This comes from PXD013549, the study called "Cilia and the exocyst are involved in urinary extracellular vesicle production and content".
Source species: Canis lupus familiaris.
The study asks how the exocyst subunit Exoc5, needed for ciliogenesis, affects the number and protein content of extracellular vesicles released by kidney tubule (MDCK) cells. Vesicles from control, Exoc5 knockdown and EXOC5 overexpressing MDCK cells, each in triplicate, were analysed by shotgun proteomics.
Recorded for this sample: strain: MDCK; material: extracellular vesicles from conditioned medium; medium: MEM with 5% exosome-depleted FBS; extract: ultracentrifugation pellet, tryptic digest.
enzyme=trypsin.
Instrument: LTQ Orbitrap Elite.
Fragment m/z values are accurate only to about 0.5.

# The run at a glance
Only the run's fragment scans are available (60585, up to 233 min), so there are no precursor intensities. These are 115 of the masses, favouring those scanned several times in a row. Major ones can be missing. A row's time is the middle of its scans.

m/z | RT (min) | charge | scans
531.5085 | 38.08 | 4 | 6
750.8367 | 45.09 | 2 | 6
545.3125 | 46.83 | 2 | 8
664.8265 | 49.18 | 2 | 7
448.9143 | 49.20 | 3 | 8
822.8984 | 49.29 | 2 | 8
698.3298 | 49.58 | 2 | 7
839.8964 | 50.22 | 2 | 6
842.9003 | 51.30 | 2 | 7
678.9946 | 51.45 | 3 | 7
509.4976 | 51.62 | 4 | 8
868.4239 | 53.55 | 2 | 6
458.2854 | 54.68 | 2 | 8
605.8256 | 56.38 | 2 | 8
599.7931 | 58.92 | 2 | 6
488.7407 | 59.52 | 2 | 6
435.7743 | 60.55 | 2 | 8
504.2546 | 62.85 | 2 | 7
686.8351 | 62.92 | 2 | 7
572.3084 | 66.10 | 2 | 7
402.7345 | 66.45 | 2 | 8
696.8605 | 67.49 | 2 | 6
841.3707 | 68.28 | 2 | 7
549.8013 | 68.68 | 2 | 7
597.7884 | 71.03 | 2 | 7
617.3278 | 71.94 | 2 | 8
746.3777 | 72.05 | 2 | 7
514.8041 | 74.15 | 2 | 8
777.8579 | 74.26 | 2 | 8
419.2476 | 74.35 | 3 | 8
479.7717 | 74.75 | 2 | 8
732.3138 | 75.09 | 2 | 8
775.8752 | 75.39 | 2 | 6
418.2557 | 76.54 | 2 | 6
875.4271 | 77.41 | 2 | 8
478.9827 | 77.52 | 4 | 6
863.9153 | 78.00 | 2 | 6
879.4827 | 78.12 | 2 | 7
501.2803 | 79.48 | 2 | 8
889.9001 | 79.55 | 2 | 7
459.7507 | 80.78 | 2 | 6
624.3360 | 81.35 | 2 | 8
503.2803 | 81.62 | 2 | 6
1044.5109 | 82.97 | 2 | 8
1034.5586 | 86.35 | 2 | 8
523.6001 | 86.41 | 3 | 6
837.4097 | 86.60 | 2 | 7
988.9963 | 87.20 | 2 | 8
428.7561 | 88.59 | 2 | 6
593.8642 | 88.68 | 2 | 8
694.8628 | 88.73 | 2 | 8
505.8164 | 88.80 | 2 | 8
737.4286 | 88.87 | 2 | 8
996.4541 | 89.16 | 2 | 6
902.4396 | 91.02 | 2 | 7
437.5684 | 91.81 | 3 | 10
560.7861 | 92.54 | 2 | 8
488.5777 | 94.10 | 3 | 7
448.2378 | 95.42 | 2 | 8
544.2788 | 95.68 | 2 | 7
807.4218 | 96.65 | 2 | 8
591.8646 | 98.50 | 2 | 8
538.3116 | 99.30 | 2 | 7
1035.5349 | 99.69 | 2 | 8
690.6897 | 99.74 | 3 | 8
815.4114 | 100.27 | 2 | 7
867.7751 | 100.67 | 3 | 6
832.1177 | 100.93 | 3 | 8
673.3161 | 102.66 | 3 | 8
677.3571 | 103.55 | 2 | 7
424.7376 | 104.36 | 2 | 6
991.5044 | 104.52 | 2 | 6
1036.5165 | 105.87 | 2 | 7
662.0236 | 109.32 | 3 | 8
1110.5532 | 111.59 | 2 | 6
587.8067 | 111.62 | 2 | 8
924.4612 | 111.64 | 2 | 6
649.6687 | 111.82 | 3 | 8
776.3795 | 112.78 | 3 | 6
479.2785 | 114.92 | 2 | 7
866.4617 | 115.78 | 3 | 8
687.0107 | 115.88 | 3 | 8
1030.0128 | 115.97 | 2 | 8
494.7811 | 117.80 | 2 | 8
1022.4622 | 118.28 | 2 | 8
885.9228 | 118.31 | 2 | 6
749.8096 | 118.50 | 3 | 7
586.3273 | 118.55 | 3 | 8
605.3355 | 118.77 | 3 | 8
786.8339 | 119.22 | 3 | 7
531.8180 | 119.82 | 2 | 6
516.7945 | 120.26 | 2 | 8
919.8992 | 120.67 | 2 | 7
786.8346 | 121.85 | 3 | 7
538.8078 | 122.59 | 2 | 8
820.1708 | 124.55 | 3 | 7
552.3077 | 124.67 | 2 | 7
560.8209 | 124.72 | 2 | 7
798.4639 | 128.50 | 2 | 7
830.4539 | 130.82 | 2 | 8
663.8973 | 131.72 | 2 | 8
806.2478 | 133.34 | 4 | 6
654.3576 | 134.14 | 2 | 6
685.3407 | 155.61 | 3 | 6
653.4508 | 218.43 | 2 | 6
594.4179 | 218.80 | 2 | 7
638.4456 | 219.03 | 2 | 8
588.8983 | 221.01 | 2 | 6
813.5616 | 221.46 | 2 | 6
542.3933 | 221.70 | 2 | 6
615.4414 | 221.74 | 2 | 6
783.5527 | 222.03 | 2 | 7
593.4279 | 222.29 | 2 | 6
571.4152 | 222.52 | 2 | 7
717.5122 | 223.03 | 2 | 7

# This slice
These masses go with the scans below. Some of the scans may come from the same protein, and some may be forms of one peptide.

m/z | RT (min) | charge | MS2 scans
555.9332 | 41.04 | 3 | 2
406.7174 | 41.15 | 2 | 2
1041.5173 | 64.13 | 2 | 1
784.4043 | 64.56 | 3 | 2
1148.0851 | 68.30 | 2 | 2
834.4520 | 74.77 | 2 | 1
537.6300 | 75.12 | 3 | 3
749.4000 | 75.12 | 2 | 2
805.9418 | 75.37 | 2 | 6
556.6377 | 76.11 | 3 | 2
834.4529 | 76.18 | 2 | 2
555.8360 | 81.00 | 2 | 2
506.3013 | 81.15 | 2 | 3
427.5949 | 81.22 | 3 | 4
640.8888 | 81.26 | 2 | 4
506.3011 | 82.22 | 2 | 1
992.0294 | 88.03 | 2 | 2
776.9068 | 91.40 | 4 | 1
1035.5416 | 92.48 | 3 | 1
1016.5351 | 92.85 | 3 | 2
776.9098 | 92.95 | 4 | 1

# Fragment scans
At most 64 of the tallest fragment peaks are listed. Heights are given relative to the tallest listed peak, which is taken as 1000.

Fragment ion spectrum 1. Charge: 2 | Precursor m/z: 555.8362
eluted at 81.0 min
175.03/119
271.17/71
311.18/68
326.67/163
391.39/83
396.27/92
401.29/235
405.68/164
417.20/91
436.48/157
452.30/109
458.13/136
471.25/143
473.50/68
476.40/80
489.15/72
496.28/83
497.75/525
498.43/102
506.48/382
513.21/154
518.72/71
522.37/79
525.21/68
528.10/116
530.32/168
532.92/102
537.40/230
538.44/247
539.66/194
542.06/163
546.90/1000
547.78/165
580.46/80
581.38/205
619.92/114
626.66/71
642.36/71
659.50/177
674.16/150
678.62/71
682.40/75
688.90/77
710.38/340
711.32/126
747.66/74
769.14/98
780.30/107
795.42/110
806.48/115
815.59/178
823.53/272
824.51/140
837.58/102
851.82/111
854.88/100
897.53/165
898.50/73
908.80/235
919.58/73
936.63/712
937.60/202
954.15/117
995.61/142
ID: VPVREELLR [99%]
From: Na(+)/H(+) exchange regulatory cofactor NHE-RF (NHERF1, A0A8P0SA85)
Marked peaks: y1 175.03 | y3 401.29 | y4 530.32 | y5 659.50 | y6 815.59 | y8++ 506.48 | b4 452.30 | b5 581.38 | b6 710.38 | b7 823.53 | b8 936.63 | y2-NH3 271.17 | y5-NH3 642.36 | y7-NH3 897.53 | b7-NH3 806.48 | b8-NH3 919.58 | a6 682.40 | prec-H2O++ 546.90 | b6 iso1 711.32 | b7 iso1 824.51 | y7-NH3 iso1 898.50 | b8 iso1 937.60

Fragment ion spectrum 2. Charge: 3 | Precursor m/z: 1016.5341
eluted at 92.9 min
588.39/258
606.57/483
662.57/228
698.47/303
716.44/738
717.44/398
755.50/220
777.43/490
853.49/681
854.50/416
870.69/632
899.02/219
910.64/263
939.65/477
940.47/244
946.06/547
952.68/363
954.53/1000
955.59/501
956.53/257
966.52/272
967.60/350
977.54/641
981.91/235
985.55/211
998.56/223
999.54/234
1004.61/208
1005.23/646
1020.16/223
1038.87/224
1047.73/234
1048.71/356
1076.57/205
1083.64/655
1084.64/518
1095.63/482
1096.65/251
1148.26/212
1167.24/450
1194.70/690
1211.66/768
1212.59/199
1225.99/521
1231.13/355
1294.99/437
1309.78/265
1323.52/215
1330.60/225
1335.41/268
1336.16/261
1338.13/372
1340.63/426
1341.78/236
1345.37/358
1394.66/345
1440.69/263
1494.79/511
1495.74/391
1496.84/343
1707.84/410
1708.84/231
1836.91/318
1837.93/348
ID: AGLLAGDRLVEVNGENVEKETHQQVVSR [99%]
From: Na(+)/H(+) exchange regulatory cofactor NHE-RF (NHERF1, A0A8P0SA85)
Marked peaks: y5 588.39 | y6 716.44 | y7 853.49 | y8 954.53 | y9 1083.64 | y10 1211.66 | y10++ 606.57 | y11 1340.63 | y15++ 870.69 | y21++ 1225.99 | b10 966.52 | b11 1095.63 | b12 1194.70 | b15 1494.79 | b17 1707.84 | b18 1836.91 | b20++ 1047.73 | b24++ 1294.99 | b25-H2O++ 1335.41 | y6 iso1 717.44 | y8 iso1 955.59 | y9 iso1 1084.64 | b11 iso1 1096.65 | y10 iso1 1212.59 | y11 iso1 1341.78 | b15 iso1 1495.74 | b17 iso1 1708.84 | b18 iso1 1837.93

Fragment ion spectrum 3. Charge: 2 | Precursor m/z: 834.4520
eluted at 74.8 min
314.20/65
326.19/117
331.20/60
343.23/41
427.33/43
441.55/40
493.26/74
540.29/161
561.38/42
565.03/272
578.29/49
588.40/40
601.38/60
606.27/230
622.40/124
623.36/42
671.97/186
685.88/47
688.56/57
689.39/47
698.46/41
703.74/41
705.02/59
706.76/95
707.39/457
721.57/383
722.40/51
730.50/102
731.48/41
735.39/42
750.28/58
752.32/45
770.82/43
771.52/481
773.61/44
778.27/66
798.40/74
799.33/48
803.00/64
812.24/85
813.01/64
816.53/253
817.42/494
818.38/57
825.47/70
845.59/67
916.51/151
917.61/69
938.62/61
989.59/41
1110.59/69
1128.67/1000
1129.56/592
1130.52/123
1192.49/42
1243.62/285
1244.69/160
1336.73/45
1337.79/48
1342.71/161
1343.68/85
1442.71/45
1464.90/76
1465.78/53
ID: unidentified

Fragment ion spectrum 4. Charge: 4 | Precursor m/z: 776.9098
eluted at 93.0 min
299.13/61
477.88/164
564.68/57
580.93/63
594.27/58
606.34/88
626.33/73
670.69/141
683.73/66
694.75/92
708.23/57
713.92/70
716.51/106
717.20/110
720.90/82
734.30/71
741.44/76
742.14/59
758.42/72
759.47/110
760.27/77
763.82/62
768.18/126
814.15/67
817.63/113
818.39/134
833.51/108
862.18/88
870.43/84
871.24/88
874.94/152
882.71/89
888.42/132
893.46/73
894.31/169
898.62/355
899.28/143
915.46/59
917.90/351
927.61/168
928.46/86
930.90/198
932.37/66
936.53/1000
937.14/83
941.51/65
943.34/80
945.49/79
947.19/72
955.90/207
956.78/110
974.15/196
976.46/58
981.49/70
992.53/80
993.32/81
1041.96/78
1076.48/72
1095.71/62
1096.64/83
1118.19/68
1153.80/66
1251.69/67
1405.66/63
Against scan 2, this peptide measures about 57.03 Da heavier. Recurring here: that scan's y6, y10++ and y15++. Shifted by that mass: scan 2's b12 to 1251.69.
ID: [Carbamidomethyl]-AGLLAGDRLVEVNGENVEKETHQQVVSR [60%] / AGLLAGD[Carbamidomethyl]RLVEVNGENVEKETHQQVVSR [5%]
Positional isomers that this scan does not fully resolve.
From: Na(+)/H(+) exchange regulatory cofactor NHE-RF (NHERF1, A0A8P0SA85), if the peptide is right
Marked peaks under the best match: y6 716.51 | y8++ 477.88 | y10++ 606.34 | y15++ 870.43 | y16++ 927.61 | y18+++ 694.75 | y21+++ 817.63 | y24+++ 898.62 | y26+++ 974.15 | b3 299.13 | b12 1251.69 | b12++ 626.33 | b24+++ or b17++ 882.71 | y25+++ or y8-H2O 936.53

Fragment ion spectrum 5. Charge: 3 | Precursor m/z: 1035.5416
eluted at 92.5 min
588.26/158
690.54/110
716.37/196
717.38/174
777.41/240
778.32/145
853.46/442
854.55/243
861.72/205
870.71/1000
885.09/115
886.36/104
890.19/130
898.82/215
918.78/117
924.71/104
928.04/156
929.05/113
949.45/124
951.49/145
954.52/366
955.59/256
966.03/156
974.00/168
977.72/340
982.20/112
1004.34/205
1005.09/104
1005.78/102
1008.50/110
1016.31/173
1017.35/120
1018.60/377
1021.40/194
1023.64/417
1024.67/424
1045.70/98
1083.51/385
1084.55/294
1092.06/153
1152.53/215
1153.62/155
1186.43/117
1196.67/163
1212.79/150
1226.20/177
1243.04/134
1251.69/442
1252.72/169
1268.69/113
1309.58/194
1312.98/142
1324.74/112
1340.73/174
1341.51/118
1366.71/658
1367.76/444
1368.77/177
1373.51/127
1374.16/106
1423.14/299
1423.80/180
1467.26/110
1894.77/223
ID: unassigned

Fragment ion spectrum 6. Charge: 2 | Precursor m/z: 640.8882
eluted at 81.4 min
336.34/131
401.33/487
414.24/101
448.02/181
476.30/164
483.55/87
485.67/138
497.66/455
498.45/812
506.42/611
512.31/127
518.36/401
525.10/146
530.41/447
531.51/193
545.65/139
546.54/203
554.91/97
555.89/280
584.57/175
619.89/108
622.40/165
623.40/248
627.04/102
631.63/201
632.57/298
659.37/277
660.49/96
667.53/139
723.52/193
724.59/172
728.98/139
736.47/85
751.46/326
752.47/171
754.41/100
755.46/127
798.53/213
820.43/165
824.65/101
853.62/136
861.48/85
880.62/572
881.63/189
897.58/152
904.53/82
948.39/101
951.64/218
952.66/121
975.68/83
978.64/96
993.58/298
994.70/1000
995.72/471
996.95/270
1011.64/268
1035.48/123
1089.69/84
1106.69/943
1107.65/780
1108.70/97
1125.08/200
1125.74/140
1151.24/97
Against scan 1, this peptide measures about 170.10 Da heavier. The peaks in common include that scan's y3, y4, y5 and y8++. Moved by the same mass: scan 1's b4 to 622.40 (b6 here), b5 to 751.46 (b7 here), b6 to 880.62 (b8 here), b7 to 993.58 (b9 here), b8 to 1106.69 (b10 here).
ID: LGVPVREELLR [99%]
From: Na(+)/H(+) exchange regulatory cofactor NHE-RF (NHERF1, A0A8P0SA85)
Marked peaks: y3 401.33 | y4 530.41 | y5 659.37 | y8 1011.64 | y8++ 506.42 | y9++ 555.89 | y10++ 584.57 | b6 622.40 | b7 751.46 | b8 880.62 | b9 993.58 | b10 1106.69 | y4-H2O 512.31 | y6-NH3 798.53 | y7-NH3 897.58 | b9-H2O 975.68 | b10-NH3 1089.69 | a7 723.52 | y4 iso1 531.51 | y5 iso1 660.49 | b7 iso1 752.47 | b8 iso1 881.63 | b10 iso1 1107.65

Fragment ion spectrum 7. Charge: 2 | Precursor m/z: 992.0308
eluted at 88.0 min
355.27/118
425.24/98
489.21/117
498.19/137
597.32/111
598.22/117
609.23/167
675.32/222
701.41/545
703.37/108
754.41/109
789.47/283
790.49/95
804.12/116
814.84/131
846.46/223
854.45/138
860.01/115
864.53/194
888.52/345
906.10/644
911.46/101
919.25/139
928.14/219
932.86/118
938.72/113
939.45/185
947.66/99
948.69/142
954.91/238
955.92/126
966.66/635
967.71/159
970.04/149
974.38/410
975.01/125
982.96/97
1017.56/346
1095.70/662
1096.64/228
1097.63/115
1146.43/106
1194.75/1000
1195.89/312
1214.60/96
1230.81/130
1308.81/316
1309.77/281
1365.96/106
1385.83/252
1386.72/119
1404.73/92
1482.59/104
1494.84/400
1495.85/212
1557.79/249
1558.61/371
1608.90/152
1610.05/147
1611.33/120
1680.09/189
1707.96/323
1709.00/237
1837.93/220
Relative to scan 2, the neutral mass is about 1064.53 Da lighter. Shared peaks include scan 2's b10, b11, b12, b15 and b17.
ID: AGLLAGDRLVEVNGENVEK [99%]
From: Na(+)/H(+) exchange regulatory cofactor NHE-RF (NHERF1, A0A8P0SA85)
Marked peaks: y4 489.21 | y6 675.32 | y7 789.47 | y8 888.52 | y9 1017.56 | y12 1385.83 | y14 1557.79 | y17++ 928.14 | b4 355.27 | b8 754.41 | b10 966.66 | b11 1095.70 | b12 1194.75 | b13 1308.81 | b14 1365.96 | b15 1494.84 | b16 1608.90 | b17 1707.96 | b10-H2O 948.69 | b18++ or y17-H2O++ 919.25 | prec-H2O++ 982.96 | y7 iso1 790.49 | b10 iso1 967.71 | b11 iso1 1096.64 | b12 iso1 1195.89 | b13 iso1 1309.77 | y12 iso1 1386.72 | b15 iso1 1495.85 | b16 iso1 1610.05 | b17 iso1 1709.00

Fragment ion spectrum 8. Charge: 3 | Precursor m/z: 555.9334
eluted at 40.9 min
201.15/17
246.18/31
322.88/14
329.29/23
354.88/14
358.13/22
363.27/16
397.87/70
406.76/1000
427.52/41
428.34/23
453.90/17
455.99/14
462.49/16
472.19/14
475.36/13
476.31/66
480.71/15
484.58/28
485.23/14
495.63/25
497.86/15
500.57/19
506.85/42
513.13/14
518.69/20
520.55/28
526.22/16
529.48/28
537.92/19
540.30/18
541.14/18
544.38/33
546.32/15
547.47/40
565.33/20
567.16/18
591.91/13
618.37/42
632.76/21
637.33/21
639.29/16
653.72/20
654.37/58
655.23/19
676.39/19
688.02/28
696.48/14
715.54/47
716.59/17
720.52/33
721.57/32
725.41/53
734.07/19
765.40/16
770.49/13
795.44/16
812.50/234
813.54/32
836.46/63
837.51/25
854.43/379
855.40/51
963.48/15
ID: AQDGPGQAEPPAATEAR [99%]
From: Na(+)/H(+) exchange regulatory cofactor NHE-RF (NHERF1, A0A8P0SA85)
Marked peaks: y2 246.18 | y5 547.47 | y6 618.37 | y7 715.54 | y8 812.50 | y8++ 406.76 | y10++ 506.85 | b7 654.37 | b8 725.41 | b9 854.43 | b9-H2O 836.46 | b7 iso1 655.23 | y7 iso1 716.59 | y8 iso1 813.54 | b9-H2O iso1 837.51 | b9 iso1 855.40

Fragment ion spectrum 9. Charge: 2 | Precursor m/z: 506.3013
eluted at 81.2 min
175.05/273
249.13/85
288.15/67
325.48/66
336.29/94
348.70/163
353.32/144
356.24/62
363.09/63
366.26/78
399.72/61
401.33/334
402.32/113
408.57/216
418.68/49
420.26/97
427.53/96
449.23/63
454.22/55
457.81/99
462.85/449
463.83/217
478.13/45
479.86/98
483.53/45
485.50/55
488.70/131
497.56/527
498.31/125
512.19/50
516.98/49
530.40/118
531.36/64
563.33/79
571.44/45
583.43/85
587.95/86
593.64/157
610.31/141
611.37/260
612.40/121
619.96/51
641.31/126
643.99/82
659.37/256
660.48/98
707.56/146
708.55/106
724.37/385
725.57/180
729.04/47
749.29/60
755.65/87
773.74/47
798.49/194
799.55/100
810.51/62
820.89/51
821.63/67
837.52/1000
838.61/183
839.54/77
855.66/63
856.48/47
Compared with scan 1, this peptide measures about 99.07 Da lighter. The peaks in common include that scan's y1, y3, y4 and y5. Moved by the same mass: scan 1's b4 to 353.32 (b3 here), b6 to 611.37 (b5 here), b7 to 724.37 (b6 here), b8 to 837.52 (b7 here).
ID: PVREELLR [99%]
From: Na(+)/H(+) exchange regulatory cofactor NHE-RF (NHERF1, A0A8P0SA85)
Marked peaks: y1 175.05 | y2 288.15 | y3 401.33 | y4 530.40 | y5 659.37 | y6++ 408.57 | y7++ 457.81 | b3 353.32 | b5 611.37 | b6 724.37 | b7 837.52 | y6-NH3 798.49 | b3-NH3 336.29 | prec-H2O++ 497.56 | y3 iso1 402.32 | b5 iso1 612.40 | y5 iso1 660.48 | b6 iso1 725.57 | y6-NH3 iso1 799.55 | b7 iso1 838.61

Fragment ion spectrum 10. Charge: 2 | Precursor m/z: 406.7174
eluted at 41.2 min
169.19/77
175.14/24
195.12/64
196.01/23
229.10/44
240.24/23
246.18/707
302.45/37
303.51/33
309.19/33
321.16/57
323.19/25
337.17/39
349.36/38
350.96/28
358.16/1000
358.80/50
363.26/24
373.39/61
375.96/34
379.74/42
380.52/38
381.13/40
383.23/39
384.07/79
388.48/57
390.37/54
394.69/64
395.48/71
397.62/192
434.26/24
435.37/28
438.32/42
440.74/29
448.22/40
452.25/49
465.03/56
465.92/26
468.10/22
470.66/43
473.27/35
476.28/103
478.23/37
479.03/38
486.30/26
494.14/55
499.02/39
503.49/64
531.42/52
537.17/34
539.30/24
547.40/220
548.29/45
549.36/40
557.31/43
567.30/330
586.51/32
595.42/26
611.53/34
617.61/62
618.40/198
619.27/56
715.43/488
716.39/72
Relative to scan 8, this peptide measures about 853.36 Da lighter. Shared peaks include scan 8's y2, y5, y6 and y7.
ID: PPAATEAR [99%]
From: Na(+)/H(+) exchange regulatory cofactor NHE-RF (NHERF1, A0A8P0SA85)
Marked peaks: y1 175.14 | y2 246.18 | y4 476.28 | y5 547.40 | y6 618.40 | y7 715.43 | b2 195.12 | b4 337.17 | b5 438.32 | b6 567.30 | y7++ or y3-NH3 358.16 | prec-H2O++ 397.62 | y5 iso1 548.29 | y6 iso1 619.27 | y7 iso1 716.39

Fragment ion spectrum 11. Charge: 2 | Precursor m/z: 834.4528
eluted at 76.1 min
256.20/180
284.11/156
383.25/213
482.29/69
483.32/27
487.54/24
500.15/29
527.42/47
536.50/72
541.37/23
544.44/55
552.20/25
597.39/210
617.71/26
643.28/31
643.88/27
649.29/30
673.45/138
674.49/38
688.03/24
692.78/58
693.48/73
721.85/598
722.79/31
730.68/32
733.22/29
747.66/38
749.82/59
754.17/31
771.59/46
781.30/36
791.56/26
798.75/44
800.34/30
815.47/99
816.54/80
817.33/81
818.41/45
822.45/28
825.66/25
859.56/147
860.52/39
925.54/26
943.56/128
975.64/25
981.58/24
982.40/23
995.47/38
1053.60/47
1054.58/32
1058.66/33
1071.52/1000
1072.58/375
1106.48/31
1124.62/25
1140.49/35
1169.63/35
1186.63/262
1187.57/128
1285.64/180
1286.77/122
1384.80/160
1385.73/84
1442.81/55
ID: [Carbamidomethyl]-LLVVDPDADERLQK [85%]
From: Na(+)/H(+) exchange regulatory cofactor NHE-RF (NHERF1, A0A8P0SA85)
Marked peaks: y4 544.44 | y5 673.45 | y7 859.56 | y9 1071.52 | y9++ 536.50 | y10 1186.63 | y11 1285.64 | y12 1384.80 | b2 284.11 | b3 383.25 | b4 482.29 | b5 597.39 | b9 995.47 | b10 1124.62 | y9-H2O 1053.60 | y10-NH3 1169.63 | b7-H2O 791.56 | b10-H2O 1106.48 | a2 256.20 | prec-H2O++ 825.66 | b4 iso1 483.32 | y5 iso1 674.49 | y7 iso1 860.52 | y9 iso1 1072.58 | y10 iso1 1187.57 | y11 iso1 1286.77 | y12 iso1 1385.73

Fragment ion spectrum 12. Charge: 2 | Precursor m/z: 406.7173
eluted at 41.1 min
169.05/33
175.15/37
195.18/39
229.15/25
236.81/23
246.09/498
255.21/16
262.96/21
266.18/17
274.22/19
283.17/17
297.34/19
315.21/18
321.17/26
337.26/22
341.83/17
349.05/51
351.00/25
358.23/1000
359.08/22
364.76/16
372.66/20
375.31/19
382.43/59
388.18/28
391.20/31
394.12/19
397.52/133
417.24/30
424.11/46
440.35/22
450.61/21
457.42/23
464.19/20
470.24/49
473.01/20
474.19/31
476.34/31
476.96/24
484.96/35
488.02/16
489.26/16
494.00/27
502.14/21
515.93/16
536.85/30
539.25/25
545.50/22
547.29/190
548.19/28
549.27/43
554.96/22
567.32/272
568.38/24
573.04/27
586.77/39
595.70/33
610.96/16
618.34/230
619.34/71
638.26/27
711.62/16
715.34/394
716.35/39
Same precursor as scan 10 and at about the same time. Shared peaks include scan 10's b4, b6, y1, y2, y4, y5, y6 and y7.
ID: PPAATEAR [99%]
From: Na(+)/H(+) exchange regulatory cofactor NHE-RF (NHERF1, A0A8P0SA85)
Marked peaks: y1 175.15 | y2 246.09 | y4 476.34 | y5 547.29 | y6 618.34 | y7 715.34 | b2 195.18 | b4 337.26 | b6 567.32 | b7 638.26 | y2-NH3 229.15 | b6-H2O 549.27 | y7++ or y3-NH3 358.23 | prec-H2O++ 397.52 | y5 iso1 548.19 | b6 iso1 568.38 | y6 iso1 619.34 | y7 iso1 716.35

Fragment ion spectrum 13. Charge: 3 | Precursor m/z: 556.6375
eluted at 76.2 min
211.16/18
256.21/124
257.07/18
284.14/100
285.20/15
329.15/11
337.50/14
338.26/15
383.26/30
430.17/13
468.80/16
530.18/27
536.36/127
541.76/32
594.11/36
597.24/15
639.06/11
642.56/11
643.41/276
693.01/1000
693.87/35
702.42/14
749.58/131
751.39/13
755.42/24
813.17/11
Same neutral mass as scan 11, at another charge and at about the same time. The peaks in common include that scan's b2, b3 and y9++.
ID: [Carbamidomethyl]-LLVVDPDADERLQK [80%]
From: Na(+)/H(+) exchange regulatory cofactor NHE-RF (NHERF1, A0A8P0SA85), if the peptide is right
Marked peaks: y9++ 536.36 | y10++ 594.11 | y11++ 643.41 | y12++ 693.01 | y13++ 749.58 | b2 284.14 | b3 383.26 | a2 256.21

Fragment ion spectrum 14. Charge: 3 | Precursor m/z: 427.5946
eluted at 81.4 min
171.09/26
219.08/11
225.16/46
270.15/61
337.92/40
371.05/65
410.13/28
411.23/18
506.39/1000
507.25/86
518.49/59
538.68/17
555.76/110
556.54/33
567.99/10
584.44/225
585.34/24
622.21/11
The same neutral mass as scan 6, in a different charge state and at about the same time. Shared peaks include scan 6's y8++, y9++ and y10++.
ID: LGVPVREELLR [90%]
From: Na(+)/H(+) exchange regulatory cofactor NHE-RF (NHERF1, A0A8P0SA85)
Marked peaks: y8++ 506.39 | y8+++ 337.92 | y9++ 555.76 | y9+++ 371.05 | y10++ 584.44 | b2 171.09

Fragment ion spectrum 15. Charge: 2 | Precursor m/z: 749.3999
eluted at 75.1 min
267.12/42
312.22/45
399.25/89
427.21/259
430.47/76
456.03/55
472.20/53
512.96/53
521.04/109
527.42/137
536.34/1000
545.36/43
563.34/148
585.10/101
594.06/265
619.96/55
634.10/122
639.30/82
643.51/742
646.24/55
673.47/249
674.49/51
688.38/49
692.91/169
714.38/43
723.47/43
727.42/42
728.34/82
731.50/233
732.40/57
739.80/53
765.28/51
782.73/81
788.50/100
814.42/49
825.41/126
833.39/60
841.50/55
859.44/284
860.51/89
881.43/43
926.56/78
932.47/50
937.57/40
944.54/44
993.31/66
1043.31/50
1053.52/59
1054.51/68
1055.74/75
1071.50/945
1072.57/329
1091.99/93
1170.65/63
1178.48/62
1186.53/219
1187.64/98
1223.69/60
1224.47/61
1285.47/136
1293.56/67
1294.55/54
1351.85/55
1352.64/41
Relative to scan 11, the neutral mass is about 170.11 Da lighter. The peaks in common include scan 11's y5, y7, y9, y9++, y10 and y11. Moved by the same mass: scan 11's b4 to 312.22 (b3 here), b5 to 427.21 (b4 here), b9 to 825.41 (b8 here).
ID: LVVDPDADERLQK [99%]
From: Na(+)/H(+) exchange regulatory cofactor NHE-RF (NHERF1, A0A8P0SA85)
Marked peaks: y5 673.47 | y6 788.50 | y7 859.44 | y9 1071.50 | y9++ 536.34 | y10 1186.53 | y10++ 594.06 | y11 1285.47 | y11++ 643.51 | y12++ 692.91 | b3 312.22 | b4 427.21 | b6 639.30 | b8 825.41 | b11 1223.69 | y7-H2O 841.50 | y9-H2O 1053.52 | y9-NH3 1054.51 | a4 399.25 | y9-H2O++ or y4-NH3 527.42 | y5 iso1 674.49 | y7 iso1 860.51 | y9 iso1 1072.57 | y10 iso1 1187.64

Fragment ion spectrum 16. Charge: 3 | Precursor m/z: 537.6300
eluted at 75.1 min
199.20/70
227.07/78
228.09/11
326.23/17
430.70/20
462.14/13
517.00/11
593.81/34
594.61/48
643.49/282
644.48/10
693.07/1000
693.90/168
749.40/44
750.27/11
Relative to scan 15, this peptide measures about 113.08 Da heavier. Shared peaks include that scan's y10++, y11++ and y12++.
ID: LLVVDPDADERLQK [90%]
From: Na(+)/H(+) exchange regulatory cofactor NHE-RF (NHERF1, A0A8P0SA85)
Marked peaks: y10++ 593.81 | y11++ 643.49 | y12++ 693.07 | y13++ 749.40 | b2 227.07 | b3 326.23 | a2 199.20

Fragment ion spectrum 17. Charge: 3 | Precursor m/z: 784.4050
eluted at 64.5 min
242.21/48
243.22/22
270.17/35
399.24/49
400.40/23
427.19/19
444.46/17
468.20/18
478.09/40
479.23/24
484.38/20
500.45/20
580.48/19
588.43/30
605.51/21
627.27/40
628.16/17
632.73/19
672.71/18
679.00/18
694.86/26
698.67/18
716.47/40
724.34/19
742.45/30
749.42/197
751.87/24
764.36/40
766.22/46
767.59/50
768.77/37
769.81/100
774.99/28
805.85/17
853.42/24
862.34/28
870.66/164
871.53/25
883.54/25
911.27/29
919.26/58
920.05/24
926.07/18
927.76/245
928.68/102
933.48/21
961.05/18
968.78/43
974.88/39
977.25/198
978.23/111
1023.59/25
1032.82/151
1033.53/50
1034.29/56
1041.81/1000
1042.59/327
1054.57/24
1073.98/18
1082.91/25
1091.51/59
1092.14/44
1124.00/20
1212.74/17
ID: [Carbamidomethyl]-LVEVNGENVEKETHQQVVSR [35%]
From: Na(+)/H(+) exchange regulatory cofactor NHE-RF (NHERF1, A0A8P0SA85), if the peptide is right
Marked peaks: y5 588.43 | y6 716.47 | y7 853.42 | y15++ 870.66 | y16++ 927.76 | y17++ 977.25 | y18++ 1041.81 | b2 270.17 | b3 399.24 | a2 242.21 | y18-H2O++ or y18-NH3++ 1032.82

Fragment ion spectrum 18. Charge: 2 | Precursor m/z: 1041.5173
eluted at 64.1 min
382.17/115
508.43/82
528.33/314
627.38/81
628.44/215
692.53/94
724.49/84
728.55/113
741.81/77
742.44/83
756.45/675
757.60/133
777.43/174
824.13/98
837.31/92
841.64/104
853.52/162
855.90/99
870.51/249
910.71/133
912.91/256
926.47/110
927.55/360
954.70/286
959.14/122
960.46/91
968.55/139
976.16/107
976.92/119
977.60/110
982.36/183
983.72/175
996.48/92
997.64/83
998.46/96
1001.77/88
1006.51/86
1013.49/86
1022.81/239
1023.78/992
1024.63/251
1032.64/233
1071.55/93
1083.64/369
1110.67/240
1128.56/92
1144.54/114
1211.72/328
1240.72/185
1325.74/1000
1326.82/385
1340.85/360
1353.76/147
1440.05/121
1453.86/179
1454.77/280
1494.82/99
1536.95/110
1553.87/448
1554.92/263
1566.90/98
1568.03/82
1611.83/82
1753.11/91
Against scan 2, this peptide measures about 965.56 Da lighter. Recurring here: that scan's y7, y9, y10, y11 and y15++. Moved by the same mass: that scan's b17 to 742.44 (b7 here).
ID: EVNGENVEKETHQQVVSR [99%]
From: Na(+)/H(+) exchange regulatory cofactor NHE-RF (NHERF1, A0A8P0SA85)
Marked peaks: y7 853.52 | y9 1083.64 | y10 1211.72 | y11 1340.85 | y13 1553.87 | y13++ 777.43 | y15++ 870.51 | y16++ 927.55 | b7 742.44 | b10 1128.56 | b13 1494.82 | b4-H2O 382.17 | b7-H2O 724.49 | b10-H2O 1110.67 | y8 or b17++ 954.70 | prec-H2O++ 1032.64 | y13 iso1 1554.92

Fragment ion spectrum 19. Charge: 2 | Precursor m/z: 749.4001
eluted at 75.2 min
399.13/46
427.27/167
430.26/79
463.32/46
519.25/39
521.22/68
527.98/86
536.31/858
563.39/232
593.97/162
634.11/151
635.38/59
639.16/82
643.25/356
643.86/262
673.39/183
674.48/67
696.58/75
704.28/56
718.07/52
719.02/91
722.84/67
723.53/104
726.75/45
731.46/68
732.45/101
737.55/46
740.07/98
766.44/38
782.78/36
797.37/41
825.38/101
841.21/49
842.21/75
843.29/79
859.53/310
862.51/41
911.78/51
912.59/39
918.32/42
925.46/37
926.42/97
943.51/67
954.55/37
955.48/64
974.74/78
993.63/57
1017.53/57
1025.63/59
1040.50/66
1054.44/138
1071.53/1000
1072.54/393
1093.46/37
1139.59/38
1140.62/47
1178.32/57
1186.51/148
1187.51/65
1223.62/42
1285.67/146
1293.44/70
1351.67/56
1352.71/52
Same precursor as scan 15 and at about the same time. Recurring here: scan 15's y5, y7, y9, y9++, y10, y10++, y11 and y11++.
ID: LVVDPDADERLQK [99%]
From: Na(+)/H(+) exchange regulatory cofactor NHE-RF (NHERF1, A0A8P0SA85)
Marked peaks: y5 673.39 | y7 859.53 | y7++ 430.26 | y9 1071.53 | y9++ 536.31 | y10 1186.51 | y10++ 593.97 | y11 1285.67 | y11++ 643.25 | b4 427.27 | b8 825.38 | b9 954.55 | b11 1223.62 | b12 1351.67 | y9-NH3 1054.44 | b10-NH3 1093.46 | a8 797.37 | a9 926.42 | y5 iso1 674.48 | y9 iso1 1072.54 | y10 iso1 1187.51 | b12 iso1 1352.71

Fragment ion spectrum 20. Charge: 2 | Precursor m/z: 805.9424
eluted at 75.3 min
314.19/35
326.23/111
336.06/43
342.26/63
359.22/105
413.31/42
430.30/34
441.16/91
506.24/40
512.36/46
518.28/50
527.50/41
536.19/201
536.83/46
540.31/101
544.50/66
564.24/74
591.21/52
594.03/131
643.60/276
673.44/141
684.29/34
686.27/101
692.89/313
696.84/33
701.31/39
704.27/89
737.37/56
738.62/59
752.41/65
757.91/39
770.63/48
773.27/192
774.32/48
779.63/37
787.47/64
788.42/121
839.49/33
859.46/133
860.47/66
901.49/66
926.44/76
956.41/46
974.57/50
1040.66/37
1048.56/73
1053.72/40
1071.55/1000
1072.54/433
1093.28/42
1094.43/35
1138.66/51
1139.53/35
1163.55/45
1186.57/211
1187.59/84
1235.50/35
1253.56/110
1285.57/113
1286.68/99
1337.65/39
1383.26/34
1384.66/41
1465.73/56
The same neutral mass as scan 16, in a different charge state and at about the same time. Shared peaks include that scan's b3, y10++, y11++ and y12++.
ID: LLVVDPDADERLQK [99%]
From: Na(+)/H(+) exchange regulatory cofactor NHE-RF (NHERF1, A0A8P0SA85)
Marked peaks: y4 544.50 | y5 673.44 | y6 788.42 | y7 859.46 | y7++ 430.30 | y8 974.57 | y9 1071.55 | y9++ 536.19 | y10 1186.57 | y10++ 594.03 | y11 1285.57 | y11++ 643.60 | y12 1384.66 | y12++ 692.89 | b3 326.23 | b5 540.31 | b7 752.41 | y8-H2O 956.41 | a5 512.36 | y7 iso1 860.47 | y9 iso1 1072.54 | y10 iso1 1187.59 | y11 iso1 1286.68

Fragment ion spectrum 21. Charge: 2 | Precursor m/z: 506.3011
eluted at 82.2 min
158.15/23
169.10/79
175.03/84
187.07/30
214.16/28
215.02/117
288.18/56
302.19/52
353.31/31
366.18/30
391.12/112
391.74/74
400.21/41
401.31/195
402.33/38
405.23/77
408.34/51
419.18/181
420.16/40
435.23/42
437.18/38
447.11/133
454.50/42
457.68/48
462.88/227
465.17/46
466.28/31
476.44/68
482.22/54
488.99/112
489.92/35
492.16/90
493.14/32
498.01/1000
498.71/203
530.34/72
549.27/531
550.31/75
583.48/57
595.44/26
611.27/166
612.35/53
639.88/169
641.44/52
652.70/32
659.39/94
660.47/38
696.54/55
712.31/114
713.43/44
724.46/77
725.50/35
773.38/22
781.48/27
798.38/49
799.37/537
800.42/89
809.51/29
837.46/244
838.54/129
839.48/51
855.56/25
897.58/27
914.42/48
Same precursor as scan 9. Shared peaks include scan 9's b5, b6, b7, y1, y2, y3, y4 and y5.
ID: PVREELLR [99%]
From: Na(+)/H(+) exchange regulatory cofactor NHE-RF (NHERF1, A0A8P0SA85)
Marked peaks: y1 175.03 | y2 288.18 | y3 401.31 | y4 530.34 | y5 659.39 | b3 353.31 | b4 482.22 | b5 611.27 | b6 724.46 | b7 837.46 | b7++ 419.18 | y1-NH3 158.15 | y5-H2O 641.44 | y7-NH3 897.58 | b4-NH3 465.17 | a2 169.10 | a7 809.51 | y3 iso1 402.33 | b5 iso1 612.35 | y5 iso1 660.47 | b6 iso1 725.50 | b7 iso1 838.54

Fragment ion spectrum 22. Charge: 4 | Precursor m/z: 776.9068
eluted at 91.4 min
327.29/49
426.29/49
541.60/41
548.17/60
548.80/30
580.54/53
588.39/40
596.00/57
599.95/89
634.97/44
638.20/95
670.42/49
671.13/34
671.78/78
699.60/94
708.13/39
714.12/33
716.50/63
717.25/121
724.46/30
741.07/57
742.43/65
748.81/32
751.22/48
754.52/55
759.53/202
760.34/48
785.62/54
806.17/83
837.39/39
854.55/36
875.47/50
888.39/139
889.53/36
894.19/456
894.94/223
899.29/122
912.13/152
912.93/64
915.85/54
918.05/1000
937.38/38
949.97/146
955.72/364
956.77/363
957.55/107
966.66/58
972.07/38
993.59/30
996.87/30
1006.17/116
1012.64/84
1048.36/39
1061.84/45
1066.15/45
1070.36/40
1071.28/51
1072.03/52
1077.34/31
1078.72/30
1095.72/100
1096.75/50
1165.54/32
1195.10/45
ID: unknown

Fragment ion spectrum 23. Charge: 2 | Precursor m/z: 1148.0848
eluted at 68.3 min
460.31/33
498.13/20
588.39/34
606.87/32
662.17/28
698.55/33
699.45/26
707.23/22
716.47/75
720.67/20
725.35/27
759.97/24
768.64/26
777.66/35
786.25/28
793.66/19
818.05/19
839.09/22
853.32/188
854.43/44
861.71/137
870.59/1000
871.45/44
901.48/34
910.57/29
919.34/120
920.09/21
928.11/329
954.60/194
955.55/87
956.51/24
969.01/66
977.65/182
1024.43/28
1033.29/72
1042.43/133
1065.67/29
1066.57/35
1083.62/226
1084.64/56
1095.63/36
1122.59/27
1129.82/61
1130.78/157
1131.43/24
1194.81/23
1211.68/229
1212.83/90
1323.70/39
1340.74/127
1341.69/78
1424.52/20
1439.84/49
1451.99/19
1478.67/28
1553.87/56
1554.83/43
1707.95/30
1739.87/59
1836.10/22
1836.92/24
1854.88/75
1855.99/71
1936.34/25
Compared with scan 18, this peptide measures about 213.14 Da heavier. The peaks in common include scan 18's y9, y10, y11, y13, y13++ and y15++. Moved by the same mass: that scan's b7 to 955.55 (b9 here), b10 to 1341.69 (b12 here), b13 to 1707.95 (b15 here).
ID: LVEVN[Deamidated]GENVEKETHQQVVSR [99%]
From: Na(+)/H(+) exchange regulatory cofactor NHE-RF (NHERF1, A0A8P0SA85)
Marked peaks: y4 460.31 | y5 588.39 | y6 716.47 | y8 954.60 | y9 1083.62 | y10 1211.68 | y11 1340.74 | y12 1439.84 | y12++ 720.67 | y13 1553.87 | y13++ 777.66 | y15 1739.87 | y15++ 870.59 | y16 1854.88 | y16++ 928.11 | y17++ 977.65 | y18++ 1042.43 | b9 955.55 | b12 1341.69 | b15 1707.95 | y6-H2O 698.55 | y9-H2O 1065.67 | y15-H2O++ 861.71 | b7-NH3 725.35 | b9 iso1 956.51 | y10 iso1 1212.83 | y13 iso1 1554.83 | y16 iso1 1855.99

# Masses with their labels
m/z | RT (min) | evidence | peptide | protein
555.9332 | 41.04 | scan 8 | AQDGPGQAEPPAATEAR | NHERF1
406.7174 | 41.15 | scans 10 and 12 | PPAATEAR | NHERF1
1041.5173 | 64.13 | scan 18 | EVNGENVEKETHQQVVSR | NHERF1
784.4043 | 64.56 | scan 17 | [Carbamidomethyl]-LVEVNGENVEKETHQQVVSR (only a guess) | NHERF1, if the peptide is right
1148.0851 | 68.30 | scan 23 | LVEVN[Deamidated]GENVEKETHQQVVSR | NHERF1
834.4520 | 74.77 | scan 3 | unlabelled | -
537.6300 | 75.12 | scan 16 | LLVVDPDADERLQK | NHERF1
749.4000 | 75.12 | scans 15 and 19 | LVVDPDADERLQK | NHERF1
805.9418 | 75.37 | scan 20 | LLVVDPDADERLQK | NHERF1
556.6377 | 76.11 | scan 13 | [Carbamidomethyl]-LLVVDPDADERLQK (uncertain) | NHERF1, if the peptide is right
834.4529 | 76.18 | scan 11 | [Carbamidomethyl]-LLVVDPDADERLQK | NHERF1
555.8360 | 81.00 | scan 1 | VPVREELLR | NHERF1
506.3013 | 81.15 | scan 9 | PVREELLR | NHERF1
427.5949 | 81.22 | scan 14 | LGVPVREELLR | NHERF1
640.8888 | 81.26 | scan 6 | LGVPVREELLR | NHERF1
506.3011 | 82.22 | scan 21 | PVREELLR | NHERF1
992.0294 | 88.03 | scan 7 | AGLLAGDRLVEVNGENVEK | NHERF1
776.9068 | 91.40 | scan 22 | unlabelled | -
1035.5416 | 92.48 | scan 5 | unlabelled | -
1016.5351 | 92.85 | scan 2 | AGLLAGDRLVEVNGENVEKETHQQVVSR | NHERF1
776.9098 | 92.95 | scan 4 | [Carbamidomethyl]-AGLLAGDRLVEVNGENVEKETHQQVVSR (uncertain) | NHERF1, if the peptide is right

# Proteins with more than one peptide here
- Scans 1, 2, 6, 7, 8, 9, 10, 11, 12, 14, 15, 16, 18, 19, 20, 21 and 23: 11 peptides of Na(+)/H(+) exchange regulatory cofactor NHE-RF (NHERF1, A0A8P0SA85). These scans cover residues 51-78 and 88-129 of its 366 residues. Scans 4, 13 and 17 may belong here too.